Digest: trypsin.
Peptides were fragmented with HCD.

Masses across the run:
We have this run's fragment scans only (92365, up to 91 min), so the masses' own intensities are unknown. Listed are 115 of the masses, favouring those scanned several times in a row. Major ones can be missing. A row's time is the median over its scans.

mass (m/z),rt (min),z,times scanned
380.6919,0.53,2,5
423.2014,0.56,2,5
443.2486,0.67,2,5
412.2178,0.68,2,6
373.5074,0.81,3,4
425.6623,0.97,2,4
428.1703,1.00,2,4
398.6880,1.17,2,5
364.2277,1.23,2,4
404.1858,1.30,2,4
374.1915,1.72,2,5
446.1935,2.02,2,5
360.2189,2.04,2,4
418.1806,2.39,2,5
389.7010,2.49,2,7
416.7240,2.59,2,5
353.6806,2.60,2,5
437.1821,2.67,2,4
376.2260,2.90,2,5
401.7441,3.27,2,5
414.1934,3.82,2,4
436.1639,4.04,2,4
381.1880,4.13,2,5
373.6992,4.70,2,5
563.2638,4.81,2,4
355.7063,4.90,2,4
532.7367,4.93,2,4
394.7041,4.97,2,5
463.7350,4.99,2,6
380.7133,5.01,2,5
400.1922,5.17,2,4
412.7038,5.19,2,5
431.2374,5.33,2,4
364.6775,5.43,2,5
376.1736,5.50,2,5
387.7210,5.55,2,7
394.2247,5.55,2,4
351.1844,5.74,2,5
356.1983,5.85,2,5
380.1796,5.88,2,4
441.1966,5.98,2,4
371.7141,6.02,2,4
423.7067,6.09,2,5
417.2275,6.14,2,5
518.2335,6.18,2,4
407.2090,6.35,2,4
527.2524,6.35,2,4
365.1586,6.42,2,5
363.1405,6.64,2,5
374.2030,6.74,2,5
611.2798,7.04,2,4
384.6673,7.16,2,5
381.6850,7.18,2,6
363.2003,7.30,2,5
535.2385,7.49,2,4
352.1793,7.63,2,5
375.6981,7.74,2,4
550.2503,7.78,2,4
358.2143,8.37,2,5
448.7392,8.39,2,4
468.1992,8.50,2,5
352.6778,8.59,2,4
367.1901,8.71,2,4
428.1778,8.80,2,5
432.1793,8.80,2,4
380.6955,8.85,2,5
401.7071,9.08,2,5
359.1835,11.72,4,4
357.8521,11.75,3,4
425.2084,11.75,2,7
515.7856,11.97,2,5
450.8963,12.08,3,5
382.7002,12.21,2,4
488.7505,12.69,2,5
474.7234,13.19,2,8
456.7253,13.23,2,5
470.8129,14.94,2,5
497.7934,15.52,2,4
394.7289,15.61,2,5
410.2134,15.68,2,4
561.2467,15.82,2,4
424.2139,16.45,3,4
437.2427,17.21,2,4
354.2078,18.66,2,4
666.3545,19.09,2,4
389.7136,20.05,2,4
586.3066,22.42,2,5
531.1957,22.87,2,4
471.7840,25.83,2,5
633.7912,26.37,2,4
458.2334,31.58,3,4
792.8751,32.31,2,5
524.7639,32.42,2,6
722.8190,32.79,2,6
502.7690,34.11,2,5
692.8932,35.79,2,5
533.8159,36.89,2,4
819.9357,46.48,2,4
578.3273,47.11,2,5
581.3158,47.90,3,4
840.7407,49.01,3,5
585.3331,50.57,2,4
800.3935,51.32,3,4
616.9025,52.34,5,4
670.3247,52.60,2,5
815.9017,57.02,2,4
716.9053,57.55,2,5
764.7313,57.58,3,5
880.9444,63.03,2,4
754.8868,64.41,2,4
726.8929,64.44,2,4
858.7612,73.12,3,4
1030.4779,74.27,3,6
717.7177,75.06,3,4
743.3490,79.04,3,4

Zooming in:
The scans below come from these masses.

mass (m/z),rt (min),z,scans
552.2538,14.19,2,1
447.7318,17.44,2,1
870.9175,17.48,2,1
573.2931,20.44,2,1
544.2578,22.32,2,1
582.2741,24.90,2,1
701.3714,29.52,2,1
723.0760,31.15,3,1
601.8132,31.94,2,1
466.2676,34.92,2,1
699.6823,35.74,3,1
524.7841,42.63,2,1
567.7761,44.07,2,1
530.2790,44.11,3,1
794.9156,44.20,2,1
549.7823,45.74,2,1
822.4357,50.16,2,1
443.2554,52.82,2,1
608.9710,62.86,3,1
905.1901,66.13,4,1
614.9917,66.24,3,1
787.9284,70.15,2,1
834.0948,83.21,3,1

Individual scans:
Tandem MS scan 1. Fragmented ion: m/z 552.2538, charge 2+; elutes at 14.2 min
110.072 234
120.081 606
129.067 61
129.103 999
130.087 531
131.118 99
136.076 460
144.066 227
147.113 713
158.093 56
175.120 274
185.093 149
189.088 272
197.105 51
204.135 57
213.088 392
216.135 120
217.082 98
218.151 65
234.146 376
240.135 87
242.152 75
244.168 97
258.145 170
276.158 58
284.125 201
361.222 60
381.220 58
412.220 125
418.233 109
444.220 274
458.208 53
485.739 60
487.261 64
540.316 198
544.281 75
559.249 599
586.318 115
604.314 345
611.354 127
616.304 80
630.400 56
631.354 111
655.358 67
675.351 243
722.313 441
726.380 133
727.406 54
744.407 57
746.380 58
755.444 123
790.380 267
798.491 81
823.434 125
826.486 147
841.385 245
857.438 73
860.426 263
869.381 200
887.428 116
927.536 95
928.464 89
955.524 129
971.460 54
Proposed peptides:
1) DTPDAPAM(ox)AAK 0.99
Labelled peaks:
110.072 234 unassigned
120.081 606 unassigned
129.067 61 unassigned
129.103 999 y1-H2O
130.087 531 y1-NH3
131.118 99 unassigned
136.076 460 unassigned
144.066 227 unassigned
147.113 713 y1
158.093 56 unassigned
175.120 274 unassigned
185.093 149 unassigned
189.088 272 a2
197.105 51 unassigned
204.135 57 unassigned
213.088 392 unassigned
216.135 120 unassigned
217.082 98 b2
218.151 65 y2
234.146 376 unassigned
240.135 87 int. APA
242.152 75 unassigned
244.168 97 unassigned
258.145 170 unassigned
276.158 58 unassigned
284.125 201 int. PDA
361.222 60 unassigned
381.220 58 unassigned
412.220 125 y9-CH4SO++
418.233 109 unassigned
444.220 274 y9++
458.208 53 int. PAM(ox)AA
485.739 60 y10-H2O++
487.261 64 unassigned
540.316 198 y6-CH4SO
544.281 75 unassigned
559.249 599 unassigned
586.318 115 unassigned
604.314 345 y6
611.354 127 y7-CH4SO
616.304 80 unassigned
630.400 56 unassigned
631.354 111 unassigned
655.358 67 unassigned
675.351 243 y7
722.313 441 unassigned
726.380 133 y8-CH4SO
727.406 54 unassigned
744.407 57 unassigned
746.380 58 unassigned
755.444 123 unassigned
790.380 267 y8
798.491 81 unassigned
823.434 125 y9-CH4SO
826.486 147 unassigned
841.385 245 unassigned
857.438 73 unassigned
860.426 263 unassigned
869.381 200 unassigned
887.428 116 y9
927.536 95 unassigned
928.464 89 unassigned
955.524 129 unassigned
971.460 54 y10-NH3

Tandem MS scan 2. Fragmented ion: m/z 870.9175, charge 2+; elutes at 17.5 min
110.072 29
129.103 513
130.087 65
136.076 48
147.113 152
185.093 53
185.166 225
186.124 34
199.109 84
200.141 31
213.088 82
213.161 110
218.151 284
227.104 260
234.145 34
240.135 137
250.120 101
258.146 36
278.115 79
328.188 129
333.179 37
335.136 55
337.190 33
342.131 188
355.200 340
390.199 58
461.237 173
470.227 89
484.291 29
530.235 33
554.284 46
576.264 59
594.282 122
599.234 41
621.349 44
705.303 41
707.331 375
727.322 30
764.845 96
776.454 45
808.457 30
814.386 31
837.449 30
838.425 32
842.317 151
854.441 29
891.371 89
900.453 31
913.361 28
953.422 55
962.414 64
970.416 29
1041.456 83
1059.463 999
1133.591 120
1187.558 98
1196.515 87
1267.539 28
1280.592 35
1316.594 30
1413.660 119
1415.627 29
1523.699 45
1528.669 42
Proposed peptides:
1) IVDPEKPAGEEDAGDAK 0.99
Labelled peaks:
110.072 29 unassigned
129.103 513 y1-H2O
130.087 65 y1-NH3
136.076 48 unassigned
147.113 152 y1
185.093 53 int. DP-CO
185.166 225 a2
186.124 34 unassigned
199.109 84 int. PE-CO
200.141 31 y2-H2O
213.088 82 int. DP
213.161 110 b2
218.151 284 y2
227.104 260 int. PE
234.145 34 unassigned
240.135 137 int. EK-H2O
250.120 101 unassigned
258.146 36 int. EK
278.115 79 unassigned
328.188 129 b3
333.179 37 y3
335.136 55 unassigned
337.190 33 int. PEK-H2O
342.131 188 int. DPE
355.200 340 int. PEK
390.199 58 y4
461.237 173 y5
470.227 89 int. DPEK
484.291 29 unassigned
530.235 33 y11++
554.284 46 b5
576.264 59 y6
594.282 122 y12++
599.234 41 int. PAGEED
621.349 44 unassigned
705.303 41 y7
707.331 375 y14++
727.322 30 unassigned
764.845 96 y15++
776.454 45 unassigned
808.457 30 unassigned
814.386 31 y16++
837.449 30 unassigned
838.425 32 unassigned
842.317 151 unassigned
854.441 29 unassigned
891.371 89 y9
900.453 31 unassigned
913.361 28 unassigned
953.422 55 unassigned
962.414 64 y10
970.416 29 unassigned
1041.456 83 y11-H2O
1059.463 999 y11
1133.591 120 unassigned
1187.558 98 y12
1196.515 87 unassigned
1267.539 28 unassigned
1280.592 35 unassigned
1316.594 30 y13
1413.660 119 y14
1415.627 29 unassigned
1523.699 45 b15
1528.669 42 y15

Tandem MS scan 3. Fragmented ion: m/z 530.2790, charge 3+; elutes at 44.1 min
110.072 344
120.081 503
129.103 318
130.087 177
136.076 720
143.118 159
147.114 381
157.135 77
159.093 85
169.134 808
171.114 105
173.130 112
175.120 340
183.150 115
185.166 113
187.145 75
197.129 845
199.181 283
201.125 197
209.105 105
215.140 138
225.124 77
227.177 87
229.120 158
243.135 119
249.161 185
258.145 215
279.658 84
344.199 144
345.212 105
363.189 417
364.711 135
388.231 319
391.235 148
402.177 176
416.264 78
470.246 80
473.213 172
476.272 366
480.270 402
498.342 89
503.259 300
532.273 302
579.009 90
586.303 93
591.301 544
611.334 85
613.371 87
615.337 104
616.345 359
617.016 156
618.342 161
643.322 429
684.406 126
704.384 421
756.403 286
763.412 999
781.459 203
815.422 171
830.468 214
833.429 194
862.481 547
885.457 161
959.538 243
Proposed peptides:
1) YTHALGLELDLSEK 0.99
Labelled peaks:
110.072 344 H immonium
120.081 503 unassigned
129.103 318 y1-H2O
130.087 177 y1-NH3
136.076 720 Y immonium
143.118 159 unassigned
147.114 381 y1
157.135 77 unassigned
159.093 85 unassigned
169.134 808 unassigned
171.114 105 unassigned
173.130 112 unassigned
175.120 340 unassigned
183.150 115 unassigned
185.166 113 unassigned
187.145 75 unassigned
197.129 845 unassigned
199.181 283 unassigned
201.125 197 unassigned
209.105 105 unassigned
215.140 138 unassigned
225.124 77 unassigned
227.177 87 unassigned
229.120 158 unassigned
243.135 119 unassigned
249.161 185 unassigned
258.145 215 y2-H2O
279.658 84 unassigned
344.199 144 unassigned
345.212 105 unassigned
363.189 417 y3
364.711 135 unassigned
388.231 319 unassigned
391.235 148 unassigned
402.177 176 b3
416.264 78 unassigned
470.246 80 unassigned
473.213 172 b4
476.272 366 y4
480.270 402 unassigned
498.342 89 unassigned
503.259 300 unassigned
532.273 302 unassigned
579.009 90 unassigned
586.303 93 b5
591.301 544 y5
611.334 85 unassigned
613.371 87 unassigned
615.337 104 unassigned
616.345 359 unassigned
617.016 156 unassigned
618.342 161 unassigned
643.322 429 b6
684.406 126 unassigned
704.384 421 y6
756.403 286 b7
763.412 999 unassigned
781.459 203 unassigned
815.422 171 y7-H2O
830.468 214 unassigned
833.429 194 y7
862.481 547 unassigned
885.457 161 b8
959.538 243 unassigned

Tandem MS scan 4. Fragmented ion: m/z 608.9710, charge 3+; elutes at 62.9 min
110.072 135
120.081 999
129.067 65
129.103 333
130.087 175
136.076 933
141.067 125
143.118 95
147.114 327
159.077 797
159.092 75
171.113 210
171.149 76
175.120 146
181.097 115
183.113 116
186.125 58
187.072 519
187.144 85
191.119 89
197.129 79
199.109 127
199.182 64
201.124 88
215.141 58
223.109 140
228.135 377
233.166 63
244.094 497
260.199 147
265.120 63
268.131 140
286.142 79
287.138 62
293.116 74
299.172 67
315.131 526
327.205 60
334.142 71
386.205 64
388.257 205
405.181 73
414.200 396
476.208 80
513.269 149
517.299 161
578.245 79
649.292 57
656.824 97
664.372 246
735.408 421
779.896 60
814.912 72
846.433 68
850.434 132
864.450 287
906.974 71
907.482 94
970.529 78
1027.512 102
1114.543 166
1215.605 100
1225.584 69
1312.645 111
Proposed peptides:
1) DAGAVVPTSYEAFEGAIK 0.99
Labelled peaks:
110.072 135 unassigned
120.081 999 F immonium
129.067 65 int. AG
129.103 333 y1-H2O
130.087 175 y1-NH3
136.076 933 Y immonium
141.067 125 unassigned
143.118 95 int. AV-CO
147.114 327 y1
159.077 797 a2
159.092 75 unassigned
171.113 210 int. AV
171.149 76 unassigned
175.120 146 unassigned
181.097 115 int. PT-H2O
183.113 116 unassigned
186.125 58 unassigned
187.072 519 b2
187.144 85 unassigned
191.119 89 unassigned
197.129 79 int. VP
199.109 127 int. PT
199.182 64 unassigned
201.124 88 unassigned
215.141 58 unassigned
223.109 140 unassigned
228.135 377 int. GAV
233.166 63 unassigned
244.094 497 b3
260.199 147 y2
265.120 63 int. YE-CO
268.131 140 int. PTS-H2O
286.142 79 int. PTS
287.138 62 a4
293.116 74 int. YE
299.172 67 int. AGAV
315.131 526 b4
327.205 60 int. GAVV
334.142 71 int. FEG
386.205 64 a5
388.257 205 y4
405.181 73 int. AFEG
414.200 396 b5
476.208 80 unassigned
513.269 149 b6
517.299 161 y5
578.245 79 int. PTSYE
649.292 57 unassigned
656.824 97 y12++
664.372 246 y6
735.408 421 y7
779.896 60 unassigned
814.912 72 unassigned
846.433 68 y8-H2O
850.434 132 unassigned
864.450 287 y8
906.974 71 unassigned
907.482 94 unassigned
970.529 78 unassigned
1027.512 102 y9
1114.543 166 y10
1215.605 100 y11
1225.584 69 unassigned
1312.645 111 y12

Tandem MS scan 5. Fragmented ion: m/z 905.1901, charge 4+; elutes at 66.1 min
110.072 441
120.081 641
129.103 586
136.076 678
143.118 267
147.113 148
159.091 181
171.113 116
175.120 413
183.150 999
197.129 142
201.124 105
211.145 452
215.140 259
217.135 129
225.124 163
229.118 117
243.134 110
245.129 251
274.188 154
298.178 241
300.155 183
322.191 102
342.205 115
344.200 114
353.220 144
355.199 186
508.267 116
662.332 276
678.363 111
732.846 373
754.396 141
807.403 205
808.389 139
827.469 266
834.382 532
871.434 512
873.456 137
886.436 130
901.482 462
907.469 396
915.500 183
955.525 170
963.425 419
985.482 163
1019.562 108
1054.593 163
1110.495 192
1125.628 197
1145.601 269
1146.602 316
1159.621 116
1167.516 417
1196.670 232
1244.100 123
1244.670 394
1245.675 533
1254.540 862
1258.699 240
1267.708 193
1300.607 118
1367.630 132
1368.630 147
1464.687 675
Proposed peptides:
1) ALHDAGIEVILDVVYNHTNEADDKNPYTTSFR 0.60
2) something else 0.40
Labelled peaks:
110.072 441 H immonium
120.081 641 F immonium
129.103 586 unassigned
136.076 678 Y immonium
143.118 267 unassigned
147.113 148 unassigned
159.091 181 unassigned
171.113 116 unassigned
175.120 413 y1
183.150 999 unassigned
197.129 142 unassigned
201.124 105 unassigned
211.145 452 unassigned
215.140 259 unassigned
217.135 129 unassigned
225.124 163 unassigned
229.118 117 unassigned
243.134 110 unassigned
245.129 251 unassigned
274.188 154 unassigned
298.178 241 unassigned
300.155 183 unassigned
322.191 102 b3
342.205 115 unassigned
344.200 114 unassigned
353.220 144 unassigned
355.199 186 unassigned
508.267 116 unassigned
662.332 276 unassigned
678.363 111 b7
732.846 373 unassigned
754.396 141 unassigned
807.403 205 b8
808.389 139 unassigned
827.469 266 unassigned
834.382 532 unassigned
871.434 512 y7
873.456 137 unassigned
886.436 130 unassigned
901.482 462 unassigned
907.469 396 unassigned
915.500 183 unassigned
955.525 170 unassigned
963.425 419 unassigned
985.482 163 y8
1019.562 108 b10
1054.593 163 unassigned
1110.495 192 unassigned
1125.628 197 unassigned
1145.601 269 unassigned
1146.602 316 unassigned
1159.621 116 unassigned
1167.516 417 unassigned
1196.670 232 unassigned
1244.100 123 b23-H2O++
1244.670 394 unassigned
1245.675 533 unassigned
1254.540 862 unassigned
1258.699 240 unassigned
1267.708 193 unassigned
1300.607 118 unassigned
1367.630 132 unassigned
1368.630 147 unassigned
1464.687 675 unassigned

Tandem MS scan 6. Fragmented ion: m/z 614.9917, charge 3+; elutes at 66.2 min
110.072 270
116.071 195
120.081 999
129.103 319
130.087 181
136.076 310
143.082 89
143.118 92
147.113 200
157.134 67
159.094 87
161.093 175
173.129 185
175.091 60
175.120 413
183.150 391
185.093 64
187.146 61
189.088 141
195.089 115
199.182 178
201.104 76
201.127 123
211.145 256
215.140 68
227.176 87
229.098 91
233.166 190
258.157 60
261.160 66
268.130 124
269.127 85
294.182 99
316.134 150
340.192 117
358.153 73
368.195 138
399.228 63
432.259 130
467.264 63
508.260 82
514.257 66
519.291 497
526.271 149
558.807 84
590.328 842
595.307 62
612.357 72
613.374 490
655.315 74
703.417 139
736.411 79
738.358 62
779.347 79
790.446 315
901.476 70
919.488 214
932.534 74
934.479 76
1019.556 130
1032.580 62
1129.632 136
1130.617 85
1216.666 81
Proposed peptides:
1) STPLPMSPLESLASSAVR 0.99
Labelled peaks:
110.072 270 unassigned
116.071 195 unassigned
120.081 999 unassigned
129.103 319 unassigned
130.087 181 unassigned
136.076 310 unassigned
143.082 89 unassigned
143.118 92 unassigned
147.113 200 unassigned
157.134 67 unassigned
159.094 87 unassigned
161.093 175 a2
173.129 185 unassigned
175.091 60 unassigned
175.120 413 y1
183.150 391 unassigned
185.093 64 unassigned
187.146 61 unassigned
189.088 141 b2
195.089 115 unassigned
199.182 178 unassigned
201.104 76 unassigned
201.127 123 unassigned
211.145 256 unassigned
215.140 68 unassigned
227.176 87 unassigned
229.098 91 unassigned
233.166 190 unassigned
258.157 60 unassigned
261.160 66 unassigned
268.130 124 b3-H2O
269.127 85 unassigned
294.182 99 unassigned
316.134 150 int. PMS
340.192 117 unassigned
358.153 73 unassigned
368.195 138 unassigned
399.228 63 b4
432.259 130 y4
467.264 63 unassigned
508.260 82 unassigned
514.257 66 unassigned
519.291 497 y5
526.271 149 int. PLPMS
558.807 84 unassigned
590.328 842 y6
595.307 62 unassigned
612.357 72 unassigned
613.374 490 unassigned
655.315 74 int. PMSPLE
703.417 139 y7
736.411 79 unassigned
738.358 62 unassigned
779.347 79 unassigned
790.446 315 y8
901.476 70 y9-H2O
919.488 214 y9
932.534 74 unassigned
934.479 76 unassigned
1019.556 130 unassigned
1032.580 62 y10
1129.632 136 y11
1130.617 85 unassigned
1216.666 81 y12

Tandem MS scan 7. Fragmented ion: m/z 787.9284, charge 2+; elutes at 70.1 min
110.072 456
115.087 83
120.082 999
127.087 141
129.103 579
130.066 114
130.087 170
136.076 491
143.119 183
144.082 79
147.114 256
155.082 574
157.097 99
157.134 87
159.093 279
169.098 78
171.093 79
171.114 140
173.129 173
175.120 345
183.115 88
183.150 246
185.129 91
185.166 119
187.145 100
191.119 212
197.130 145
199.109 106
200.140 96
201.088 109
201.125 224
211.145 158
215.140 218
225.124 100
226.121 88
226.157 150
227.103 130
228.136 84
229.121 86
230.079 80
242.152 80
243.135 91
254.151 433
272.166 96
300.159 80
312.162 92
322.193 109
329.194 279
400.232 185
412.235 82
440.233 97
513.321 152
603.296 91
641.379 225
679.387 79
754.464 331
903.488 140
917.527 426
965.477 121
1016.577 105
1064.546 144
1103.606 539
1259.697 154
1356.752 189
Proposed peptides:
1) AFPGVWYLQLAPGR 0.99
Labelled peaks:
110.072 456 unassigned
115.087 83 unassigned
120.082 999 F immonium
127.087 141 unassigned
129.103 579 unassigned
130.066 114 unassigned
130.087 170 unassigned
136.076 491 Y immonium
143.119 183 unassigned
144.082 79 unassigned
147.114 256 unassigned
155.082 574 unassigned
157.097 99 unassigned
157.134 87 unassigned
159.093 279 W immonium
169.098 78 unassigned
171.093 79 unassigned
171.114 140 unassigned
173.129 173 unassigned
175.120 345 y1
183.115 88 unassigned
183.150 246 unassigned
185.129 91 unassigned
185.166 119 unassigned
187.145 100 unassigned
191.119 212 a2
197.130 145 unassigned
199.109 106 unassigned
200.140 96 unassigned
201.088 109 unassigned
201.125 224 unassigned
211.145 158 unassigned
215.140 218 unassigned
225.124 100 unassigned
226.121 88 int. APG
226.157 150 unassigned
227.103 130 unassigned
228.136 84 unassigned
229.121 86 unassigned
230.079 80 unassigned
242.152 80 unassigned
243.135 91 unassigned
254.151 433 int. PGV
272.166 96 unassigned
300.159 80 unassigned
312.162 92 unassigned
322.193 109 unassigned
329.194 279 y3
400.232 185 y4
412.235 82 unassigned
440.233 97 int. PGVW
513.321 152 y5
603.296 91 int. PGVWY
641.379 225 y6
679.387 79 unassigned
754.464 331 y7
903.488 140 unassigned
917.527 426 y8
965.477 121 unassigned
1016.577 105 unassigned
1064.546 144 unassigned
1103.606 539 y9
1259.697 154 y11
1356.752 189 y12

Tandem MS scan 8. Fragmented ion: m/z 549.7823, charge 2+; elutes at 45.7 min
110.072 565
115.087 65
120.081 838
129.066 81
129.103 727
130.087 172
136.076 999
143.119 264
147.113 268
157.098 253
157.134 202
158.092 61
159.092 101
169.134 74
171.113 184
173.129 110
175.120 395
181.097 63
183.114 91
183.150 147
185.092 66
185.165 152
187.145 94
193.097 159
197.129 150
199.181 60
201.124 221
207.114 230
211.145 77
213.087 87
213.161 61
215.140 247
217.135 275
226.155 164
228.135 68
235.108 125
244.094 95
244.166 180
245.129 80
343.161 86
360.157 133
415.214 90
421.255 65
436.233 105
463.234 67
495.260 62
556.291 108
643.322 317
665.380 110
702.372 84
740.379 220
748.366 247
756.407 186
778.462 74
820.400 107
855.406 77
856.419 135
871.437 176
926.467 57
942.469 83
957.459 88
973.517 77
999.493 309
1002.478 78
Proposed peptides:
1) VGADLSAFYR 0.99
Labelled peaks:
110.072 565 unassigned
115.087 65 unassigned
120.081 838 F immonium
129.066 81 int. GA
129.103 727 a2
130.087 172 unassigned
136.076 999 Y immonium
143.119 264 unassigned
147.113 268 unassigned
157.098 253 b2
157.134 202 unassigned
158.092 61 y1-NH3
159.092 101 unassigned
169.134 74 unassigned
171.113 184 unassigned
173.129 110 int. LS-CO
175.120 395 y1
181.097 63 unassigned
183.114 91 int. LS-H2O
183.150 147 unassigned
185.092 66 unassigned
185.165 152 unassigned
187.145 94 unassigned
193.097 159 unassigned
197.129 150 unassigned
199.181 60 unassigned
201.124 221 int. LS
207.114 230 unassigned
211.145 77 unassigned
213.087 87 unassigned
213.161 61 unassigned
215.140 247 unassigned
217.135 275 unassigned
226.155 164 unassigned
228.135 68 b3
235.108 125 unassigned
244.094 95 int. GAD
244.166 180 unassigned
245.129 80 unassigned
343.161 86 b4
360.157 133 unassigned
415.214 90 unassigned
421.255 65 unassigned
436.233 105 unassigned
463.234 67 unassigned
495.260 62 unassigned
556.291 108 y4
643.322 317 y5
665.380 110 unassigned
702.372 84 unassigned
740.379 220 unassigned
748.366 247 unassigned
756.407 186 y6
778.462 74 unassigned
820.400 107 unassigned
855.406 77 unassigned
856.419 135 unassigned
871.437 176 y7
926.467 57 unassigned
942.469 83 y8
957.459 88 unassigned
973.517 77 unassigned
999.493 309 y9
1002.478 78 unassigned

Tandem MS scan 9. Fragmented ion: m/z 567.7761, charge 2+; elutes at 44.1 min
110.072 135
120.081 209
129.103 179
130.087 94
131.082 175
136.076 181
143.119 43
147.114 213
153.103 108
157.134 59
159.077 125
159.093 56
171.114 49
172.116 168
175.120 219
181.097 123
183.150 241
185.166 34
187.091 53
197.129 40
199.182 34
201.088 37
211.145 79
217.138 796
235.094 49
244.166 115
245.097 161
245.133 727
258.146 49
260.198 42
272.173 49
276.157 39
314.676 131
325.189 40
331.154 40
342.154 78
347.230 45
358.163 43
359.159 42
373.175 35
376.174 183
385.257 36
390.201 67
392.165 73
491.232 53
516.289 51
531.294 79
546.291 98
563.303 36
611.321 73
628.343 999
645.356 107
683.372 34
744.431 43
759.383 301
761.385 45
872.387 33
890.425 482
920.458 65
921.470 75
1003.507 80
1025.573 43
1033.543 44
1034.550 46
Proposed peptides:
1) MLMMPGGIER 0.99
Labelled peaks:
110.072 135 unassigned
120.081 209 unassigned
129.103 179 unassigned
130.087 94 unassigned
131.082 175 unassigned
136.076 181 unassigned
143.119 43 int. GI-CO
147.114 213 unassigned
153.103 108 unassigned
157.134 59 unassigned
159.077 125 unassigned
159.093 56 unassigned
171.114 49 int. GI
172.116 168 unassigned
175.120 219 y1
181.097 123 unassigned
183.150 241 unassigned
185.166 34 unassigned
187.091 53 unassigned
197.129 40 unassigned
199.182 34 unassigned
201.088 37 unassigned
211.145 79 unassigned
217.138 796 a2
235.094 49 unassigned
244.166 115 unassigned
245.097 161 unassigned
245.133 727 b2
258.146 49 unassigned
260.198 42 unassigned
272.173 49 unassigned
276.157 39 unassigned
314.676 131 y6++
325.189 40 int. PGGI
331.154 40 unassigned
342.154 78 unassigned
347.230 45 unassigned
358.163 43 b3-H2O
359.159 42 unassigned
373.175 35 unassigned
376.174 183 b3
385.257 36 unassigned
390.201 67 unassigned
392.165 73 unassigned
491.232 53 unassigned
516.289 51 unassigned
531.294 79 y5
546.291 98 unassigned
563.303 36 unassigned
611.321 73 y6-NH3
628.343 999 y6
645.356 107 unassigned
683.372 34 unassigned
744.431 43 unassigned
759.383 301 y7
761.385 45 unassigned
872.387 33 unassigned
890.425 482 y8
920.458 65 unassigned
921.470 75 unassigned
1003.507 80 y9
1025.573 43 unassigned
1033.543 44 unassigned
1034.550 46 unassigned

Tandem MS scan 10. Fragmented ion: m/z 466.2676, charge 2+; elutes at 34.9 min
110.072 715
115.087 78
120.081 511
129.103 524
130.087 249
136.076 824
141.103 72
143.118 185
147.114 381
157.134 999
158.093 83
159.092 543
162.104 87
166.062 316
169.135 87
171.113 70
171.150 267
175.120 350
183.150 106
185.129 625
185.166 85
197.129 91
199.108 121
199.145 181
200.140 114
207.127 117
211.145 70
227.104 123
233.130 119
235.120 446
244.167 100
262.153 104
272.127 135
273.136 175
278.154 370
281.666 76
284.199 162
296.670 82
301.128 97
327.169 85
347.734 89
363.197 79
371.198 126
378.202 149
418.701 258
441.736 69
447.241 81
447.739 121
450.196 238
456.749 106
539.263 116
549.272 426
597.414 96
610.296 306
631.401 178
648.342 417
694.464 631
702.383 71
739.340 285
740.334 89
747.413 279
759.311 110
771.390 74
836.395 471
Proposed peptides:
1) ALVVVGDMK 0.99
Labelled peaks:
110.072 715 unassigned
115.087 78 unassigned
120.081 511 unassigned
129.103 524 y1-H2O
130.087 249 y1-NH3
136.076 824 unassigned
141.103 72 unassigned
143.118 185 unassigned
147.114 381 y1
157.134 999 a2
158.093 83 unassigned
159.092 543 unassigned
162.104 87 unassigned
166.062 316 unassigned
169.135 87 unassigned
171.113 70 unassigned
171.150 267 unassigned
175.120 350 unassigned
183.150 106 unassigned
185.129 625 b2
185.166 85 unassigned
197.129 91 unassigned
199.108 121 unassigned
199.145 181 unassigned
200.140 114 unassigned
207.127 117 unassigned
211.145 70 unassigned
227.104 123 unassigned
233.130 119 unassigned
235.120 446 unassigned
244.167 100 unassigned
262.153 104 unassigned
272.127 135 int. VGD
273.136 175 unassigned
278.154 370 y2
281.666 76 unassigned
284.199 162 b3
296.670 82 unassigned
301.128 97 unassigned
327.169 85 unassigned
347.734 89 unassigned
363.197 79 unassigned
371.198 126 unassigned
378.202 149 unassigned
418.701 258 unassigned
441.736 69 unassigned
447.241 81 unassigned
447.739 121 unassigned
450.196 238 unassigned
456.749 106 unassigned
539.263 116 unassigned
549.272 426 y5
597.414 96 unassigned
610.296 306 unassigned
631.401 178 unassigned
648.342 417 y6
694.464 631 unassigned
702.383 71 unassigned
739.340 285 unassigned
740.334 89 unassigned
747.413 279 y7
759.311 110 unassigned
771.390 74 unassigned
836.395 471 unassigned

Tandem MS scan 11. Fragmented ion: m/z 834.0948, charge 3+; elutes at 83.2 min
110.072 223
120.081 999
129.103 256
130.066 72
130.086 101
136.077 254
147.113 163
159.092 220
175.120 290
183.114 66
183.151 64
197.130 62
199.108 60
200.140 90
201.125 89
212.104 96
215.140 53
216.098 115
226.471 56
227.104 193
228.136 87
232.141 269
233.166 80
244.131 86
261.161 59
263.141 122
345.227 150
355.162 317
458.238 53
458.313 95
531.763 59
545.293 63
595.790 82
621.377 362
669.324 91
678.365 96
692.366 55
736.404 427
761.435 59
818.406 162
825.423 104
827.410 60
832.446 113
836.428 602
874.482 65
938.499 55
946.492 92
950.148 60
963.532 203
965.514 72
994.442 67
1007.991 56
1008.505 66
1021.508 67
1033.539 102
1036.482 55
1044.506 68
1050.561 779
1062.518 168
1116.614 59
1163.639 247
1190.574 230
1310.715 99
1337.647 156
Proposed peptides:
1) KSITDFGSPEQFLSQVDYLLGR 0.99
Labelled peaks:
110.072 223 unassigned
120.081 999 F immonium
129.103 256 unassigned
130.066 72 unassigned
130.086 101 unassigned
136.077 254 Y immonium
147.113 163 unassigned
159.092 220 unassigned
175.120 290 y1
183.114 66 int. SI-H2O
183.151 64 unassigned
197.130 62 int. IT-H2O
199.108 60 b2-NH3
200.140 90 int. QV-CO
201.125 89 int. SI
212.104 96 unassigned
215.140 53 int. IT
216.098 115 int. SQ
226.471 56 unassigned
227.104 193 int. PE
228.136 87 int. QV
232.141 269 y2
233.166 80 int. FL-CO
244.131 86 unassigned
261.161 59 int. FL
263.141 122 unassigned
345.227 150 y3
355.162 317 int. PEQ
458.238 53 b9-H2O++
458.313 95 y4
531.763 59 b10++
545.293 63 b5
595.790 82 b11++
621.377 362 y5
669.324 91 b12++
678.365 96 unassigned
692.366 55 b6
736.404 427 y6
761.435 59 unassigned
818.406 162 b8-H2O
825.423 104 unassigned
827.410 60 unassigned
832.446 113 unassigned
836.428 602 b8
874.482 65 unassigned
938.499 55 unassigned
946.492 92 y8-NH3
950.148 60 unassigned
963.532 203 y8
965.514 72 unassigned
994.442 67 unassigned
1007.991 56 unassigned
1008.505 66 unassigned
1021.508 67 unassigned
1033.539 102 y9-NH3
1036.482 55 unassigned
1044.506 68 b10-H2O
1050.561 779 y9
1062.518 168 b10
1116.614 59 unassigned
1163.639 247 y10
1190.574 230 b11
1310.715 99 y11
1337.647 156 b12

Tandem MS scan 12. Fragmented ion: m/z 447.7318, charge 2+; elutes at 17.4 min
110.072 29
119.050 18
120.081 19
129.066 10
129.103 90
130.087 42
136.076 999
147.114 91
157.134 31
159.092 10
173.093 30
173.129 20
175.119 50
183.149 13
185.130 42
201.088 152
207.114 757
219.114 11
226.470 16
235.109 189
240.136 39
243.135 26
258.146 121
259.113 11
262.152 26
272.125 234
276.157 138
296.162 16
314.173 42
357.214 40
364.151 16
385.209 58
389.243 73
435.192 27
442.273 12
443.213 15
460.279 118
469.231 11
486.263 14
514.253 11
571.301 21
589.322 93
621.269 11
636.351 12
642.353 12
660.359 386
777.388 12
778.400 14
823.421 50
Proposed peptides:
1) AYAEALEK 0.99
Labelled peaks:
110.072 29 unassigned
119.050 18 unassigned
120.081 19 unassigned
129.066 10 unassigned
129.103 90 y1-H2O
130.087 42 y1-NH3
136.076 999 Y immonium
147.114 91 y1
157.134 31 int. AL-CO
159.092 10 unassigned
173.093 30 int. AE-CO
173.129 20 unassigned
175.119 50 unassigned
183.149 13 unassigned
185.130 42 int. AL
201.088 152 int. AE
207.114 757 a2
219.114 11 unassigned
226.470 16 unassigned
235.109 189 b2
240.136 39 unassigned
243.135 26 int. LE
258.146 121 y2-H2O
259.113 11 unassigned
262.152 26 unassigned
272.125 234 int. AEA
276.157 138 y2
296.162 16 int. EAL-H2O
314.173 42 int. EAL
357.214 40 unassigned
364.151 16 int. YAE
385.209 58 int. AEAL
389.243 73 y3
435.192 27 b4
442.273 12 y4-H2O
443.213 15 int. EALE
460.279 118 y4
469.231 11 unassigned
486.263 14 unassigned
514.253 11 unassigned
571.301 21 unassigned
589.322 93 y5
621.269 11 unassigned
636.351 12 unassigned
642.353 12 y6-H2O
660.359 386 y6
777.388 12 unassigned
778.400 14 unassigned
823.421 50 y7

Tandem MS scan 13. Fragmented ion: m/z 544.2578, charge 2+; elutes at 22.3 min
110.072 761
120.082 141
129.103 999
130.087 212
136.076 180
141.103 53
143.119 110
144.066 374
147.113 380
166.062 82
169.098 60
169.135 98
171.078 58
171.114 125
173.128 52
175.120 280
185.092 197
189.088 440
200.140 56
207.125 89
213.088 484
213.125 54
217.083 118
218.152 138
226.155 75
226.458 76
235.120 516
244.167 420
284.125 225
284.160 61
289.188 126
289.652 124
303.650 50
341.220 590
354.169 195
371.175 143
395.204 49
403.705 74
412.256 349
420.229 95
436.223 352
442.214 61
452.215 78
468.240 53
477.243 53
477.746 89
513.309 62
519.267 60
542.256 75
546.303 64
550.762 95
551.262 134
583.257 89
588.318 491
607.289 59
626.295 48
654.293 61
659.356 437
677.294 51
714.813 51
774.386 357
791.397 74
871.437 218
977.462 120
Relative to scan 1, this peptide measures about 15.99 Da lighter. Shared peaks include that scan's b2, y1 and y2. Moved by the same mass, divided by the ion's charge: that scan's y6 to 588.318, y7 to 659.356, y8 to 774.386, y9 to 871.437, y9++ to 436.223.
Proposed peptides:
1) DTPDAPAMAAK 0.99
Labelled peaks:
110.072 761 unassigned
120.082 141 unassigned
129.103 999 y1-H2O
130.087 212 y1-NH3
136.076 180 unassigned
141.103 53 unassigned
143.119 110 unassigned
144.066 374 unassigned
147.113 380 y1
166.062 82 unassigned
169.098 60 unassigned
169.135 98 unassigned
171.078 58 unassigned
171.114 125 unassigned
173.128 52 unassigned
175.120 280 unassigned
185.092 197 unassigned
189.088 440 a2
200.140 56 y2-H2O
207.125 89 unassigned
213.088 484 unassigned
213.125 54 unassigned
217.083 118 b2
218.152 138 y2
226.155 75 unassigned
226.458 76 unassigned
235.120 516 unassigned
244.167 420 unassigned
284.125 225 int. PDA
284.160 61 unassigned
289.188 126 y3
289.652 124 unassigned
303.650 50 unassigned
341.220 590 unassigned
354.169 195 unassigned
371.175 143 int. APAM
395.204 49 unassigned
403.705 74 unassigned
412.256 349 unassigned
420.229 95 y4
436.223 352 y9++
442.214 61 int. PAMAA
452.215 78 int. PDAPA
468.240 53 unassigned
477.243 53 unassigned
477.746 89 y10-H2O++
513.309 62 unassigned
519.267 60 unassigned
542.256 75 unassigned
546.303 64 unassigned
550.762 95 unassigned
551.262 134 unassigned
583.257 89 int. PDAPAM
588.318 491 y6
607.289 59 unassigned
626.295 48 unassigned
654.293 61 unassigned
659.356 437 y7
677.294 51 unassigned
714.813 51 unassigned
774.386 357 y8
791.397 74 unassigned
871.437 218 y9
977.462 120 unassigned

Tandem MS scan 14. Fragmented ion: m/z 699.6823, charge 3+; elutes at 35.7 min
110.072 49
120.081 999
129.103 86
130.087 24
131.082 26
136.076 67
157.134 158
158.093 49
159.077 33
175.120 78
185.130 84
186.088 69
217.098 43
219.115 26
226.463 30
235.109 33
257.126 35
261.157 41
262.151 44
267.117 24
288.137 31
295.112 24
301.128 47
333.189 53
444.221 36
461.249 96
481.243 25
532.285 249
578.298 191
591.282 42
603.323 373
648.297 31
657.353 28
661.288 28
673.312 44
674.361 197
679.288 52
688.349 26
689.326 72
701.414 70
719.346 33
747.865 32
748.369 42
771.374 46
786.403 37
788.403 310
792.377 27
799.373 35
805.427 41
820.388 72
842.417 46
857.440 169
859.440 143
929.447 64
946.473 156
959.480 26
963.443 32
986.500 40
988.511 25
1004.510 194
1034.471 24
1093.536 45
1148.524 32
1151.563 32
Proposed peptides:
1) ALAGTKDEAFFSANAAAQASR 0.99
Labelled peaks:
110.072 49 unassigned
120.081 999 F immonium
129.103 86 unassigned
130.087 24 unassigned
131.082 26 int. GT-CO
136.076 67 unassigned
157.134 158 a2
158.093 49 y1-NH3
159.077 33 int. GT
175.120 78 y1
185.130 84 b2
186.088 69 int. AN
217.098 43 int. FS-H2O
219.115 26 int. AF
226.463 30 unassigned
235.109 33 int. FS
257.126 35 int. ANA
261.157 41 unassigned
262.151 44 y2
267.117 24 unassigned
288.137 31 unassigned
295.112 24 unassigned
301.128 47 unassigned
333.189 53 y3
444.221 36 y4-NH3
461.249 96 y4
481.243 25 unassigned
532.285 249 y5
578.298 191 unassigned
591.282 42 unassigned
603.323 373 y6
648.297 31 unassigned
657.353 28 b7
661.288 28 unassigned
673.312 44 unassigned
674.361 197 y7
679.288 52 unassigned
688.349 26 unassigned
689.326 72 unassigned
701.414 70 unassigned
719.346 33 unassigned
747.865 32 b15++
748.369 42 b15++ M+1
771.374 46 y8-NH3
786.403 37 b8
788.403 310 y8
792.377 27 unassigned
799.373 35 unassigned
805.427 41 unassigned
820.388 72 unassigned
842.417 46 y16++
857.440 169 b9
859.440 143 y9
929.447 64 y10-NH3
946.473 156 y10
959.480 26 unassigned
963.443 32 unassigned
986.500 40 b10-H2O
988.511 25 unassigned
1004.510 194 b10
1034.471 24 unassigned
1093.536 45 y11
1148.524 32 unassigned
1151.563 32 b11
Looks chimeric with: HYYNTLGGGANFVQPGYNK, 3+, precursor 700.67. Ions: 261.157 = y2, 481.243 = y4, 578.298 = y5, 679.288 = b5, 805.427 = y7, 1034.471 = b10

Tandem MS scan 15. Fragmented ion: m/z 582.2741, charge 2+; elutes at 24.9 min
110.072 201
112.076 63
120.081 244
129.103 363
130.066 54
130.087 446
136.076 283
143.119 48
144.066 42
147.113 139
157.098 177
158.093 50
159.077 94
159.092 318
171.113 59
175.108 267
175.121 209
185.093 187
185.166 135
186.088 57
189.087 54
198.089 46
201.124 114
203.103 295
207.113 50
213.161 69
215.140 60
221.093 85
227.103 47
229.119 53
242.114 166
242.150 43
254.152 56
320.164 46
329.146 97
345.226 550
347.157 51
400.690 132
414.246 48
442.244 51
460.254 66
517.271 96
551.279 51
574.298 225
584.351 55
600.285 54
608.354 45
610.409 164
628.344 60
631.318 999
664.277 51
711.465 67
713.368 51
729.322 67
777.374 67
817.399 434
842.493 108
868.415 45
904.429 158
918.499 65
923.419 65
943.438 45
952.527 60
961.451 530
Proposed peptides:
1) TTGSWGGGN(deam)GIR 0.99
Labelled peaks:
110.072 201 unassigned
112.076 63 unassigned
120.081 244 unassigned
129.103 363 unassigned
130.066 54 unassigned
130.087 446 unassigned
136.076 283 unassigned
143.119 48 int. GI-CO
144.066 42 unassigned
147.113 139 unassigned
157.098 177 unassigned
158.093 50 y1-NH3
159.077 94 int. TG
159.092 318 W immonium
171.113 59 int. GI
175.108 267 a2
175.121 209 y1
185.093 187 b2-H2O
185.166 135 unassigned
186.088 57 unassigned
189.087 54 unassigned
198.089 46 unassigned
201.124 114 unassigned
203.103 295 b2
207.113 50 unassigned
213.161 69 unassigned
215.140 60 unassigned
221.093 85 unassigned
227.103 47 unassigned
229.119 53 unassigned
242.114 166 b3-H2O
242.150 43 unassigned
254.152 56 unassigned
320.164 46 unassigned
329.146 97 b4-H2O
345.226 550 y3
347.157 51 b4
400.690 132 y8-NH3++
414.246 48 unassigned
442.244 51 y4-H2O
460.254 66 y4
517.271 96 y5
551.279 51 unassigned
574.298 225 y6
584.351 55 unassigned
600.285 54 unassigned
608.354 45 unassigned
610.409 164 unassigned
628.344 60 unassigned
631.318 999 y7
664.277 51 unassigned
711.465 67 unassigned
713.368 51 unassigned
729.322 67 unassigned
777.374 67 unassigned
817.399 434 y8
842.493 108 unassigned
868.415 45 unassigned
904.429 158 y9
918.499 65 unassigned
923.419 65 unassigned
943.438 45 y10-H2O
952.527 60 unassigned
961.451 530 y10

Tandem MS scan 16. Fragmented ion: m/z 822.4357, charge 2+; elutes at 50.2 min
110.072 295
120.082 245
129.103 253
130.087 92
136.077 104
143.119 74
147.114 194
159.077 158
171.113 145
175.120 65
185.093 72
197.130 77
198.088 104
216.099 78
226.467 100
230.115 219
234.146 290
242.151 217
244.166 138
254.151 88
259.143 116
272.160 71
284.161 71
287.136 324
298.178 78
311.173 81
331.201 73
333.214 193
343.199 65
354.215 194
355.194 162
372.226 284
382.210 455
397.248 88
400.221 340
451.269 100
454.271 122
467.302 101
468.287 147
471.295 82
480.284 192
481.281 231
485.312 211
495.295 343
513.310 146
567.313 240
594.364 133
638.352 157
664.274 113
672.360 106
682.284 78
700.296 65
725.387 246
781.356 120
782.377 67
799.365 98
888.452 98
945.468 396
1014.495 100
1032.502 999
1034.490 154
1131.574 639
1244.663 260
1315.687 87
Proposed peptides:
1) LGTGALVSGYSASFVSK 0.99
Labelled peaks:
110.072 295 unassigned
120.082 245 F immonium
129.103 253 y1-H2O
130.087 92 y1-NH3
136.077 104 Y immonium
143.119 74 a2
147.114 194 y1
159.077 158 int. GT
171.113 145 b2
175.120 65 unassigned
185.093 72 unassigned
197.130 77 unassigned
198.088 104 int. GTG-H2O
216.099 78 int. GTG
226.467 100 unassigned
230.115 219 int. TGA
234.146 290 y2
242.151 217 int. GAL
244.166 138 a3
254.151 88 b3-H2O
259.143 116 unassigned
272.160 71 b3
284.161 71 unassigned
287.136 324 int. GTGA
298.178 78 unassigned
311.173 81 b4-H2O
331.201 73 unassigned
333.214 193 y3
343.199 65 int. TGAL
354.215 194 unassigned
355.194 162 unassigned
372.226 284 a5
382.210 455 b5-H2O
397.248 88 unassigned
400.221 340 b5
451.269 100 unassigned
454.271 122 unassigned
467.302 101 unassigned
468.287 147 unassigned
471.295 82 unassigned
480.284 192 y4
481.281 231 unassigned
485.312 211 a6
495.295 343 b6-H2O
513.310 146 b6
567.313 240 y5
594.364 133 b7-H2O
638.352 157 y6
664.274 113 unassigned
672.360 106 unassigned
682.284 78 unassigned
700.296 65 unassigned
725.387 246 y7
781.356 120 unassigned
782.377 67 unassigned
799.365 98 unassigned
888.452 98 y8
945.468 396 y9
1014.495 100 y10-H2O
1032.502 999 y10
1034.490 154 unassigned
1131.574 639 y11
1244.663 260 y12
1315.687 87 y13

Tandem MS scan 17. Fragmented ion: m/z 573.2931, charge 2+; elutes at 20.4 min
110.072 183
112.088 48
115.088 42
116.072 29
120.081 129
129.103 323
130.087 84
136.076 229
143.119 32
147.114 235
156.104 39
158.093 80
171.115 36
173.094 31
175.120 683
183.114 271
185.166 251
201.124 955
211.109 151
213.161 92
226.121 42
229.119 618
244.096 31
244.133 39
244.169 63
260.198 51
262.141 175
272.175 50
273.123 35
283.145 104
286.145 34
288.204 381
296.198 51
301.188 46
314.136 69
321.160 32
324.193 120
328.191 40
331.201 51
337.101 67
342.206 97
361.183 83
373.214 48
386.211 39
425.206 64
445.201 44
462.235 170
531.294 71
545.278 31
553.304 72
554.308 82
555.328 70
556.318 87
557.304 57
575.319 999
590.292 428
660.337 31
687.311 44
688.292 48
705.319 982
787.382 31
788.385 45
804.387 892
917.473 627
Proposed peptides:
1) EVIVDQTGER 0.99
Labelled peaks:
110.072 183 unassigned
112.088 48 R-NH3 immonium
115.088 42 unassigned
116.072 29 unassigned
120.081 129 unassigned
129.103 323 unassigned
130.087 84 unassigned
136.076 229 unassigned
143.119 32 unassigned
147.114 235 unassigned
156.104 39 unassigned
158.093 80 y1-NH3
171.115 36 unassigned
173.094 31 unassigned
175.120 683 y1
183.114 271 unassigned
185.166 251 int. VI-CO
201.124 955 a2
211.109 151 b2-H2O
213.161 92 int. VI
226.121 42 unassigned
229.119 618 b2
244.096 31 int. DQ
244.133 39 unassigned
244.169 63 unassigned
260.198 51 unassigned
262.141 175 unassigned
272.175 50 unassigned
273.123 35 unassigned
283.145 104 unassigned
286.145 34 unassigned
288.204 381 unassigned
296.198 51 unassigned
301.188 46 unassigned
314.136 69 unassigned
321.160 32 unassigned
324.193 120 b3-H2O
328.191 40 int. IVD
331.201 51 unassigned
337.101 67 unassigned
342.206 97 b3
361.183 83 y3
373.214 48 unassigned
386.211 39 unassigned
425.206 64 unassigned
445.201 44 y4-NH3
462.235 170 y4
531.294 71 unassigned
545.278 31 unassigned
553.304 72 unassigned
554.308 82 unassigned
555.328 70 unassigned
556.318 87 unassigned
557.304 57 unassigned
575.319 999 unassigned
590.292 428 y5
660.337 31 unassigned
687.311 44 y6-H2O
688.292 48 y6-NH3
705.319 982 y6
787.382 31 unassigned
788.385 45 unassigned
804.387 892 y7
917.473 627 y8

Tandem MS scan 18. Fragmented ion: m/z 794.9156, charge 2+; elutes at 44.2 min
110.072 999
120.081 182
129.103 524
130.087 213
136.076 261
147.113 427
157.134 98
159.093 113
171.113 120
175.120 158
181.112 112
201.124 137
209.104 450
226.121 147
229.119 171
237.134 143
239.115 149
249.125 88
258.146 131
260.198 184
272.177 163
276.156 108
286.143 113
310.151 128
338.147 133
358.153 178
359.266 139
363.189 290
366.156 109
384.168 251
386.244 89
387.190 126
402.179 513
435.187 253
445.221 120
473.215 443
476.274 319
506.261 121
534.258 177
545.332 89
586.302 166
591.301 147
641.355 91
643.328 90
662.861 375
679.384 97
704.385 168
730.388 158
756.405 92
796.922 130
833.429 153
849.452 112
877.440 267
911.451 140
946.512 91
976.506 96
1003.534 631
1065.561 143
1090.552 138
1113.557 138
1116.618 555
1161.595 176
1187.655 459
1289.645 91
The same neutral mass as scan 3, at another charge and at about the same time. Shared peaks include that scan's b6, b7, y1, y3, y4, y5, y6 and y7.
Proposed peptides:
1) YTHALGLELDLSEK 0.99
Labelled peaks:
110.072 999 H immonium
120.081 182 unassigned
129.103 524 y1-H2O
130.087 213 y1-NH3
136.076 261 Y immonium
147.113 427 y1
157.134 98 unassigned
159.093 113 unassigned
171.113 120 int. LG
175.120 158 unassigned
181.112 112 unassigned
201.124 137 int. LS
209.104 450 int. HA
226.121 147 unassigned
229.119 171 int. LD
237.134 143 unassigned
239.115 149 int. TH
249.125 88 unassigned
258.146 131 y2-H2O
260.198 184 unassigned
272.177 163 unassigned
276.156 108 y2
286.143 113 unassigned
310.151 128 int. THA
338.147 133 unassigned
358.153 178 unassigned
359.266 139 unassigned
363.189 290 y3
366.156 109 unassigned
384.168 251 b3-H2O
386.244 89 unassigned
387.190 126 unassigned
402.179 513 b3
435.187 253 unassigned
445.221 120 a4
473.215 443 b4
476.274 319 y4
506.261 121 unassigned
534.258 177 unassigned
545.332 89 unassigned
586.302 166 b5
591.301 147 y5
641.355 91 unassigned
643.328 90 b6
662.861 375 y12++
679.384 97 unassigned
704.385 168 y6
730.388 158 unassigned
756.405 92 b7
796.922 130 unassigned
833.429 153 y7
849.452 112 unassigned
877.440 267 unassigned
911.451 140 unassigned
946.512 91 y8
976.506 96 unassigned
1003.534 631 y9
1065.561 143 unassigned
1090.552 138 unassigned
1113.557 138 b10
1116.618 555 y10
1161.595 176 unassigned
1187.655 459 y11
1289.645 91 unassigned

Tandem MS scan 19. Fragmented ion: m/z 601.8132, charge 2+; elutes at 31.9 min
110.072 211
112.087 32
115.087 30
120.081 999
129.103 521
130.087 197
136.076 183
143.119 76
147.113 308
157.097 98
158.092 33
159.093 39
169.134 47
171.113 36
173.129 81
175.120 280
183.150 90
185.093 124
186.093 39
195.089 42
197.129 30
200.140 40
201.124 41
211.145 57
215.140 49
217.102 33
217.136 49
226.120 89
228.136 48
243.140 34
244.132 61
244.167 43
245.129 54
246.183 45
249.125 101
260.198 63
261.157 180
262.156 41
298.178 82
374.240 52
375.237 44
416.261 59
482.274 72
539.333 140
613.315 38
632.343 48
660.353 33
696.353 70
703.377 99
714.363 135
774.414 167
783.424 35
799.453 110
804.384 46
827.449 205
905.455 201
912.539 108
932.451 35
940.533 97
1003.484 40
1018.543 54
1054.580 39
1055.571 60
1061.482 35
Proposed peptides:
1) SPIMAATDVAAR 0.99
Labelled peaks:
110.072 211 unassigned
112.087 32 R-NH3 immonium
115.087 30 unassigned
120.081 999 unassigned
129.103 521 unassigned
130.087 197 unassigned
136.076 183 unassigned
143.119 76 unassigned
147.113 308 unassigned
157.097 98 a2
158.092 33 y1-NH3
159.093 39 unassigned
169.134 47 unassigned
171.113 36 unassigned
173.129 81 unassigned
175.120 280 y1
183.150 90 unassigned
185.093 124 b2
186.093 39 unassigned
195.089 42 unassigned
197.129 30 unassigned
200.140 40 unassigned
201.124 41 unassigned
211.145 57 unassigned
215.140 49 unassigned
217.102 33 unassigned
217.136 49 unassigned
226.120 89 unassigned
228.136 48 unassigned
243.140 34 unassigned
244.132 61 unassigned
244.167 43 unassigned
245.129 54 unassigned
246.183 45 unassigned
249.125 101 unassigned
260.198 63 unassigned
261.157 180 unassigned
262.156 41 unassigned
298.178 82 b3
374.240 52 unassigned
375.237 44 unassigned
416.261 59 y4
482.274 72 unassigned
539.333 140 unassigned
613.315 38 unassigned
632.343 48 y6
660.353 33 unassigned
696.353 70 unassigned
703.377 99 y7
714.363 135 unassigned
774.414 167 y8
783.424 35 unassigned
799.453 110 unassigned
804.384 46 unassigned
827.449 205 unassigned
905.455 201 y9
912.539 108 unassigned
932.451 35 unassigned
940.533 97 unassigned
1003.484 40 unassigned
1018.543 54 y10
1054.580 39 unassigned
1055.571 60 unassigned
1061.482 35 unassigned
Looks chimeric with: RIPDMTLINK, 2+, precursor 600.84. Ions: 147.113 = y1, 261.157 = y2, 374.240 = y3, 482.274 = b4, 613.315 = b5, 714.363 = b6, 827.449 = b7, 940.533 = b8, 1054.580 = b9

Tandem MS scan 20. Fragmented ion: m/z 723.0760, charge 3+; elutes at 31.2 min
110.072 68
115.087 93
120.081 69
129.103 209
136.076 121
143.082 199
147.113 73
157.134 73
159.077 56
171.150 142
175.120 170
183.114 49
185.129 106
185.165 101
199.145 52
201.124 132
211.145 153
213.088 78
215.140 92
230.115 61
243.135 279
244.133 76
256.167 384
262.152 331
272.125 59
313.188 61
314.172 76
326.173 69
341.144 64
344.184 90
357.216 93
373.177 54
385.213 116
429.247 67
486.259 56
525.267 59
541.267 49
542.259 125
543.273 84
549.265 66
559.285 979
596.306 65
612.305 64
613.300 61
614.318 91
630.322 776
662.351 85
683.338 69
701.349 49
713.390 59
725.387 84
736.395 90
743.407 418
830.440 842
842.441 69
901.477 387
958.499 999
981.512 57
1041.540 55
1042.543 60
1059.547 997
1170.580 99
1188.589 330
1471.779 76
Proposed peptides:
1) VVNALAKPIDGKGEIIASESR 0.90
Labelled peaks:
110.072 68 unassigned
115.087 93 unassigned
120.081 69 unassigned
129.103 209 unassigned
136.076 121 unassigned
143.082 199 unassigned
147.113 73 unassigned
157.134 73 unassigned
159.077 56 unassigned
171.150 142 a2
175.120 170 y1
183.114 49 unassigned
185.129 106 unassigned
185.165 101 unassigned
199.145 52 b2
201.124 132 unassigned
211.145 153 unassigned
213.088 78 unassigned
215.140 92 unassigned
230.115 61 unassigned
243.135 279 unassigned
244.133 76 unassigned
256.167 384 unassigned
262.152 331 y2
272.125 59 unassigned
313.188 61 b3
314.172 76 unassigned
326.173 69 unassigned
341.144 64 unassigned
344.184 90 unassigned
357.216 93 unassigned
373.177 54 unassigned
385.213 116 unassigned
429.247 67 unassigned
486.259 56 unassigned
525.267 59 unassigned
541.267 49 unassigned
542.259 125 unassigned
543.273 84 unassigned
549.265 66 y5
559.285 979 unassigned
596.306 65 unassigned
612.305 64 unassigned
613.300 61 unassigned
614.318 91 unassigned
630.322 776 unassigned
662.351 85 y6
683.338 69 unassigned
701.349 49 unassigned
713.390 59 unassigned
725.387 84 unassigned
736.395 90 y14++
743.407 418 unassigned
830.440 842 unassigned
842.441 69 unassigned
901.477 387 unassigned
958.499 999 unassigned
981.512 57 unassigned
1041.540 55 unassigned
1042.543 60 unassigned
1059.547 997 unassigned
1170.580 99 unassigned
1188.589 330 unassigned
1471.779 76 y14

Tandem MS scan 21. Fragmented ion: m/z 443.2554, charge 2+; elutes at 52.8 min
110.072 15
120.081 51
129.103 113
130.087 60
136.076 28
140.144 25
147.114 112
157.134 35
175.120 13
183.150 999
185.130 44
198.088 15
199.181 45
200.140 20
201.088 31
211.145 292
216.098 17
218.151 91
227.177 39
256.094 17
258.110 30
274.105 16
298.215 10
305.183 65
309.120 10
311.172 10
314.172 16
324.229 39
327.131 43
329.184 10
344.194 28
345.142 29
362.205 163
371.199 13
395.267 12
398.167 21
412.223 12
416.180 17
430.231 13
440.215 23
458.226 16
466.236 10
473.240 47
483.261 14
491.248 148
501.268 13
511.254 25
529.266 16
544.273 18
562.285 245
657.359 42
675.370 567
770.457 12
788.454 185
Proposed peptides:
1) PLLAEGSAK 0.50
2) PILAEGSAK 0.50
Labelled peaks for the leading candidate:
110.072 15 unassigned
120.081 51 unassigned
129.103 113 y1-H2O
130.087 60 y1-NH3
136.076 28 unassigned
140.144 25 unassigned
147.114 112 y1
157.134 35 int. LA-CO
175.120 13 unassigned
183.150 999 a2
185.130 44 int. LA
198.088 15 int. GSA-H2O
199.181 45 int. LL-CO
200.140 20 y2-H2O
201.088 31 int. AE
211.145 292 b2
216.098 17 int. GSA
218.151 91 y2
227.177 39 int. LL
256.094 17 int. EGS-H2O
258.110 30 int. AEG
274.105 16 int. EGS
298.215 10 int. LLA
305.183 65 y3
309.120 10 unassigned
311.172 10 unassigned
314.172 16 int. LAE
324.229 39 b3
327.131 43 unassigned
329.184 10 y7-H2O++
344.194 28 y4-H2O
345.142 29 int. AEGS
362.205 163 y4
371.199 13 unassigned
395.267 12 b4
398.167 21 unassigned
412.223 12 unassigned
416.180 17 unassigned
430.231 13 unassigned
440.215 23 unassigned
458.226 16 unassigned
466.236 10 unassigned
473.240 47 y5-H2O
483.261 14 unassigned
491.248 148 y5
501.268 13 unassigned
511.254 25 unassigned
529.266 16 unassigned
544.273 18 y6-H2O
562.285 245 y6
657.359 42 y7-H2O
675.370 567 y7
770.457 12 unassigned
788.454 185 y8

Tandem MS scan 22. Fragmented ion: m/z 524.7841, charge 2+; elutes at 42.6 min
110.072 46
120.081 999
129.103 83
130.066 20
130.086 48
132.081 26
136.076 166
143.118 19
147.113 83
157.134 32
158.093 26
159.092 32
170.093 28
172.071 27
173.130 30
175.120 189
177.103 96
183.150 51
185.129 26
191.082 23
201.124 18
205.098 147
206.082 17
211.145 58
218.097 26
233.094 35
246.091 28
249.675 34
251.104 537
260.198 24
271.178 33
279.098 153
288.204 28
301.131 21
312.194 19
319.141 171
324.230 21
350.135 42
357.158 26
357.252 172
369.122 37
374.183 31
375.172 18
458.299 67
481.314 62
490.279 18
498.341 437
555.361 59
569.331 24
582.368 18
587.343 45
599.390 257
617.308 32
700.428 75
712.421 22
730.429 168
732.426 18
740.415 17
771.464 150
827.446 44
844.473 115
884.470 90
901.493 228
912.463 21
Proposed peptides:
1) FGNMTPLLR 0.99
Labelled peaks:
110.072 46 unassigned
120.081 999 F immonium
129.103 83 unassigned
130.066 20 unassigned
130.086 48 unassigned
132.081 26 unassigned
136.076 166 unassigned
143.118 19 unassigned
147.113 83 unassigned
157.134 32 unassigned
158.093 26 y1-NH3
159.092 32 unassigned
170.093 28 unassigned
172.071 27 int. GN
173.130 30 unassigned
175.120 189 y1
177.103 96 a2
183.150 51 int. PL-CO
185.129 26 unassigned
191.082 23 unassigned
201.124 18 unassigned
205.098 147 b2
206.082 17 unassigned
211.145 58 int. PL
218.097 26 int. NM-CO
233.094 35 int. MT
246.091 28 int. NM
249.675 34 y4++
251.104 537 unassigned
260.198 24 unassigned
271.178 33 y2-NH3
279.098 153 unassigned
288.204 28 y2
301.131 21 b3-H2O
312.194 19 int. TPL
319.141 171 b3
324.230 21 int. PLL
350.135 42 unassigned
357.158 26 unassigned
357.252 172 unassigned
369.122 37 unassigned
374.183 31 unassigned
375.172 18 unassigned
458.299 67 unassigned
481.314 62 y4-NH3
490.279 18 unassigned
498.341 437 y4
555.361 59 unassigned
569.331 24 unassigned
582.368 18 y5-NH3
587.343 45 unassigned
599.390 257 y5
617.308 32 unassigned
700.428 75 unassigned
712.421 22 y6-H2O
730.429 168 y6
732.426 18 unassigned
740.415 17 unassigned
771.464 150 unassigned
827.446 44 y7-NH3
844.473 115 y7
884.470 90 y8-NH3
901.493 228 y8
912.463 21 unassigned
Looks chimeric with: DYAIETPLK, 2+, precursor 525.28. Ions: 147.113 = y1, 260.198 = y2, 279.098 = b2, 350.135 = b3, 357.252 = y3, 458.299 = y4, 587.343 = y5, 700.428 = y6, 771.464 = y7

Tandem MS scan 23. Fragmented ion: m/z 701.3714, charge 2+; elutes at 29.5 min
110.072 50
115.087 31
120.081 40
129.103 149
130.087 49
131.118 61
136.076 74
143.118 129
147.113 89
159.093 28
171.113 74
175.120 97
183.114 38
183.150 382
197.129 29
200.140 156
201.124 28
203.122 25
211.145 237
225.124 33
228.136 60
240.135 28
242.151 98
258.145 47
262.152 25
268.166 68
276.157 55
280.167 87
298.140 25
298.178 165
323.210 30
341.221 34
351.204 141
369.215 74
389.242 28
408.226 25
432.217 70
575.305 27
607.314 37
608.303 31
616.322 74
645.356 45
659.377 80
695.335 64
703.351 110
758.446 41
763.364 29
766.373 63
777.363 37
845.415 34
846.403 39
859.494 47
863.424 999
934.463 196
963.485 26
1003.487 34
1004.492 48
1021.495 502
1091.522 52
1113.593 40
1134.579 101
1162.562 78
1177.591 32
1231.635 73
Proposed peptides:
1) GIPLSAPASTSSASR 0.99
Labelled peaks:
110.072 50 unassigned
115.087 31 unassigned
120.081 40 unassigned
129.103 149 unassigned
130.087 49 unassigned
131.118 61 unassigned
136.076 74 unassigned
143.118 129 a2
147.113 89 unassigned
159.093 28 unassigned
171.113 74 b2
175.120 97 y1
183.114 38 int. LS-H2O
183.150 382 int. IP-CO
197.129 29 unassigned
200.140 156 unassigned
201.124 28 int. LS
203.122 25 unassigned
211.145 237 int. IP
225.124 33 unassigned
228.136 60 unassigned
240.135 28 int. APA
242.151 98 unassigned
258.145 47 unassigned
262.152 25 y2
268.166 68 b3
276.157 55 unassigned
280.167 87 int. PLS-H2O
298.140 25 unassigned
298.178 165 int. PLS
323.210 30 unassigned
341.221 34 unassigned
351.204 141 unassigned
369.215 74 int. PLSA
389.242 28 unassigned
408.226 25 unassigned
432.217 70 y9++
575.305 27 unassigned
607.314 37 y13-H2O++
608.303 31 y6
616.322 74 y13++
645.356 45 unassigned
659.377 80 unassigned
695.335 64 y7
703.351 110 unassigned
758.446 41 unassigned
763.364 29 unassigned
766.373 63 y8
777.363 37 unassigned
845.415 34 y9-H2O
846.403 39 y9-NH3
859.494 47 unassigned
863.424 999 y9
934.463 196 y10
963.485 26 unassigned
1003.487 34 y11-H2O
1004.492 48 unassigned
1021.495 502 y11
1091.522 52 unassigned
1113.593 40 unassigned
1134.579 101 y12
1162.562 78 unassigned
1177.591 32 unassigned
1231.635 73 y13

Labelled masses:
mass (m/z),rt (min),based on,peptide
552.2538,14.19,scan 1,DTPDAPAM(ox)AAK
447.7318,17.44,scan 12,AYAEALEK
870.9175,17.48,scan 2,IVDPEKPAGEEDAGDAK
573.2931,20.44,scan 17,EVIVDQTGER
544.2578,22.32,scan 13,DTPDAPAMAAK
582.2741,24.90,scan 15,TTGSWGGGN(deam)GIR
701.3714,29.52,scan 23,GIPLSAPASTSSASR
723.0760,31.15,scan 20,VVNALAKPIDGKGEIIASESR
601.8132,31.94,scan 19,SPIMAATDVAAR
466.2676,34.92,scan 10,ALVVVGDMK
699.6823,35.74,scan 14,ALAGTKDEAFFSANAAAQASR
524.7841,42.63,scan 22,FGNMTPLLR
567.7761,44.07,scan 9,MLMMPGGIER
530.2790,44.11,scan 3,YTHALGLELDLSEK
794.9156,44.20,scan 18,YTHALGLELDLSEK
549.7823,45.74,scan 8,VGADLSAFYR
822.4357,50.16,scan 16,LGTGALVSGYSASFVSK
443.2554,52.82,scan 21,PLLAEGSAK (I or L uncertain)
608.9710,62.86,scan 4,DAGAVVPTSYEAFEGAIK
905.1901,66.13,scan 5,ALHDAGIEVILDVVYNHTNEADDKNPYTTSFR (uncertain)
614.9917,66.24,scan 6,STPLPMSPLESLASSAVR
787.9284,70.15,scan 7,AFPGVWYLQLAPGR
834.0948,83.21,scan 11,KSITDFGSPEQFLSQVDYLLGR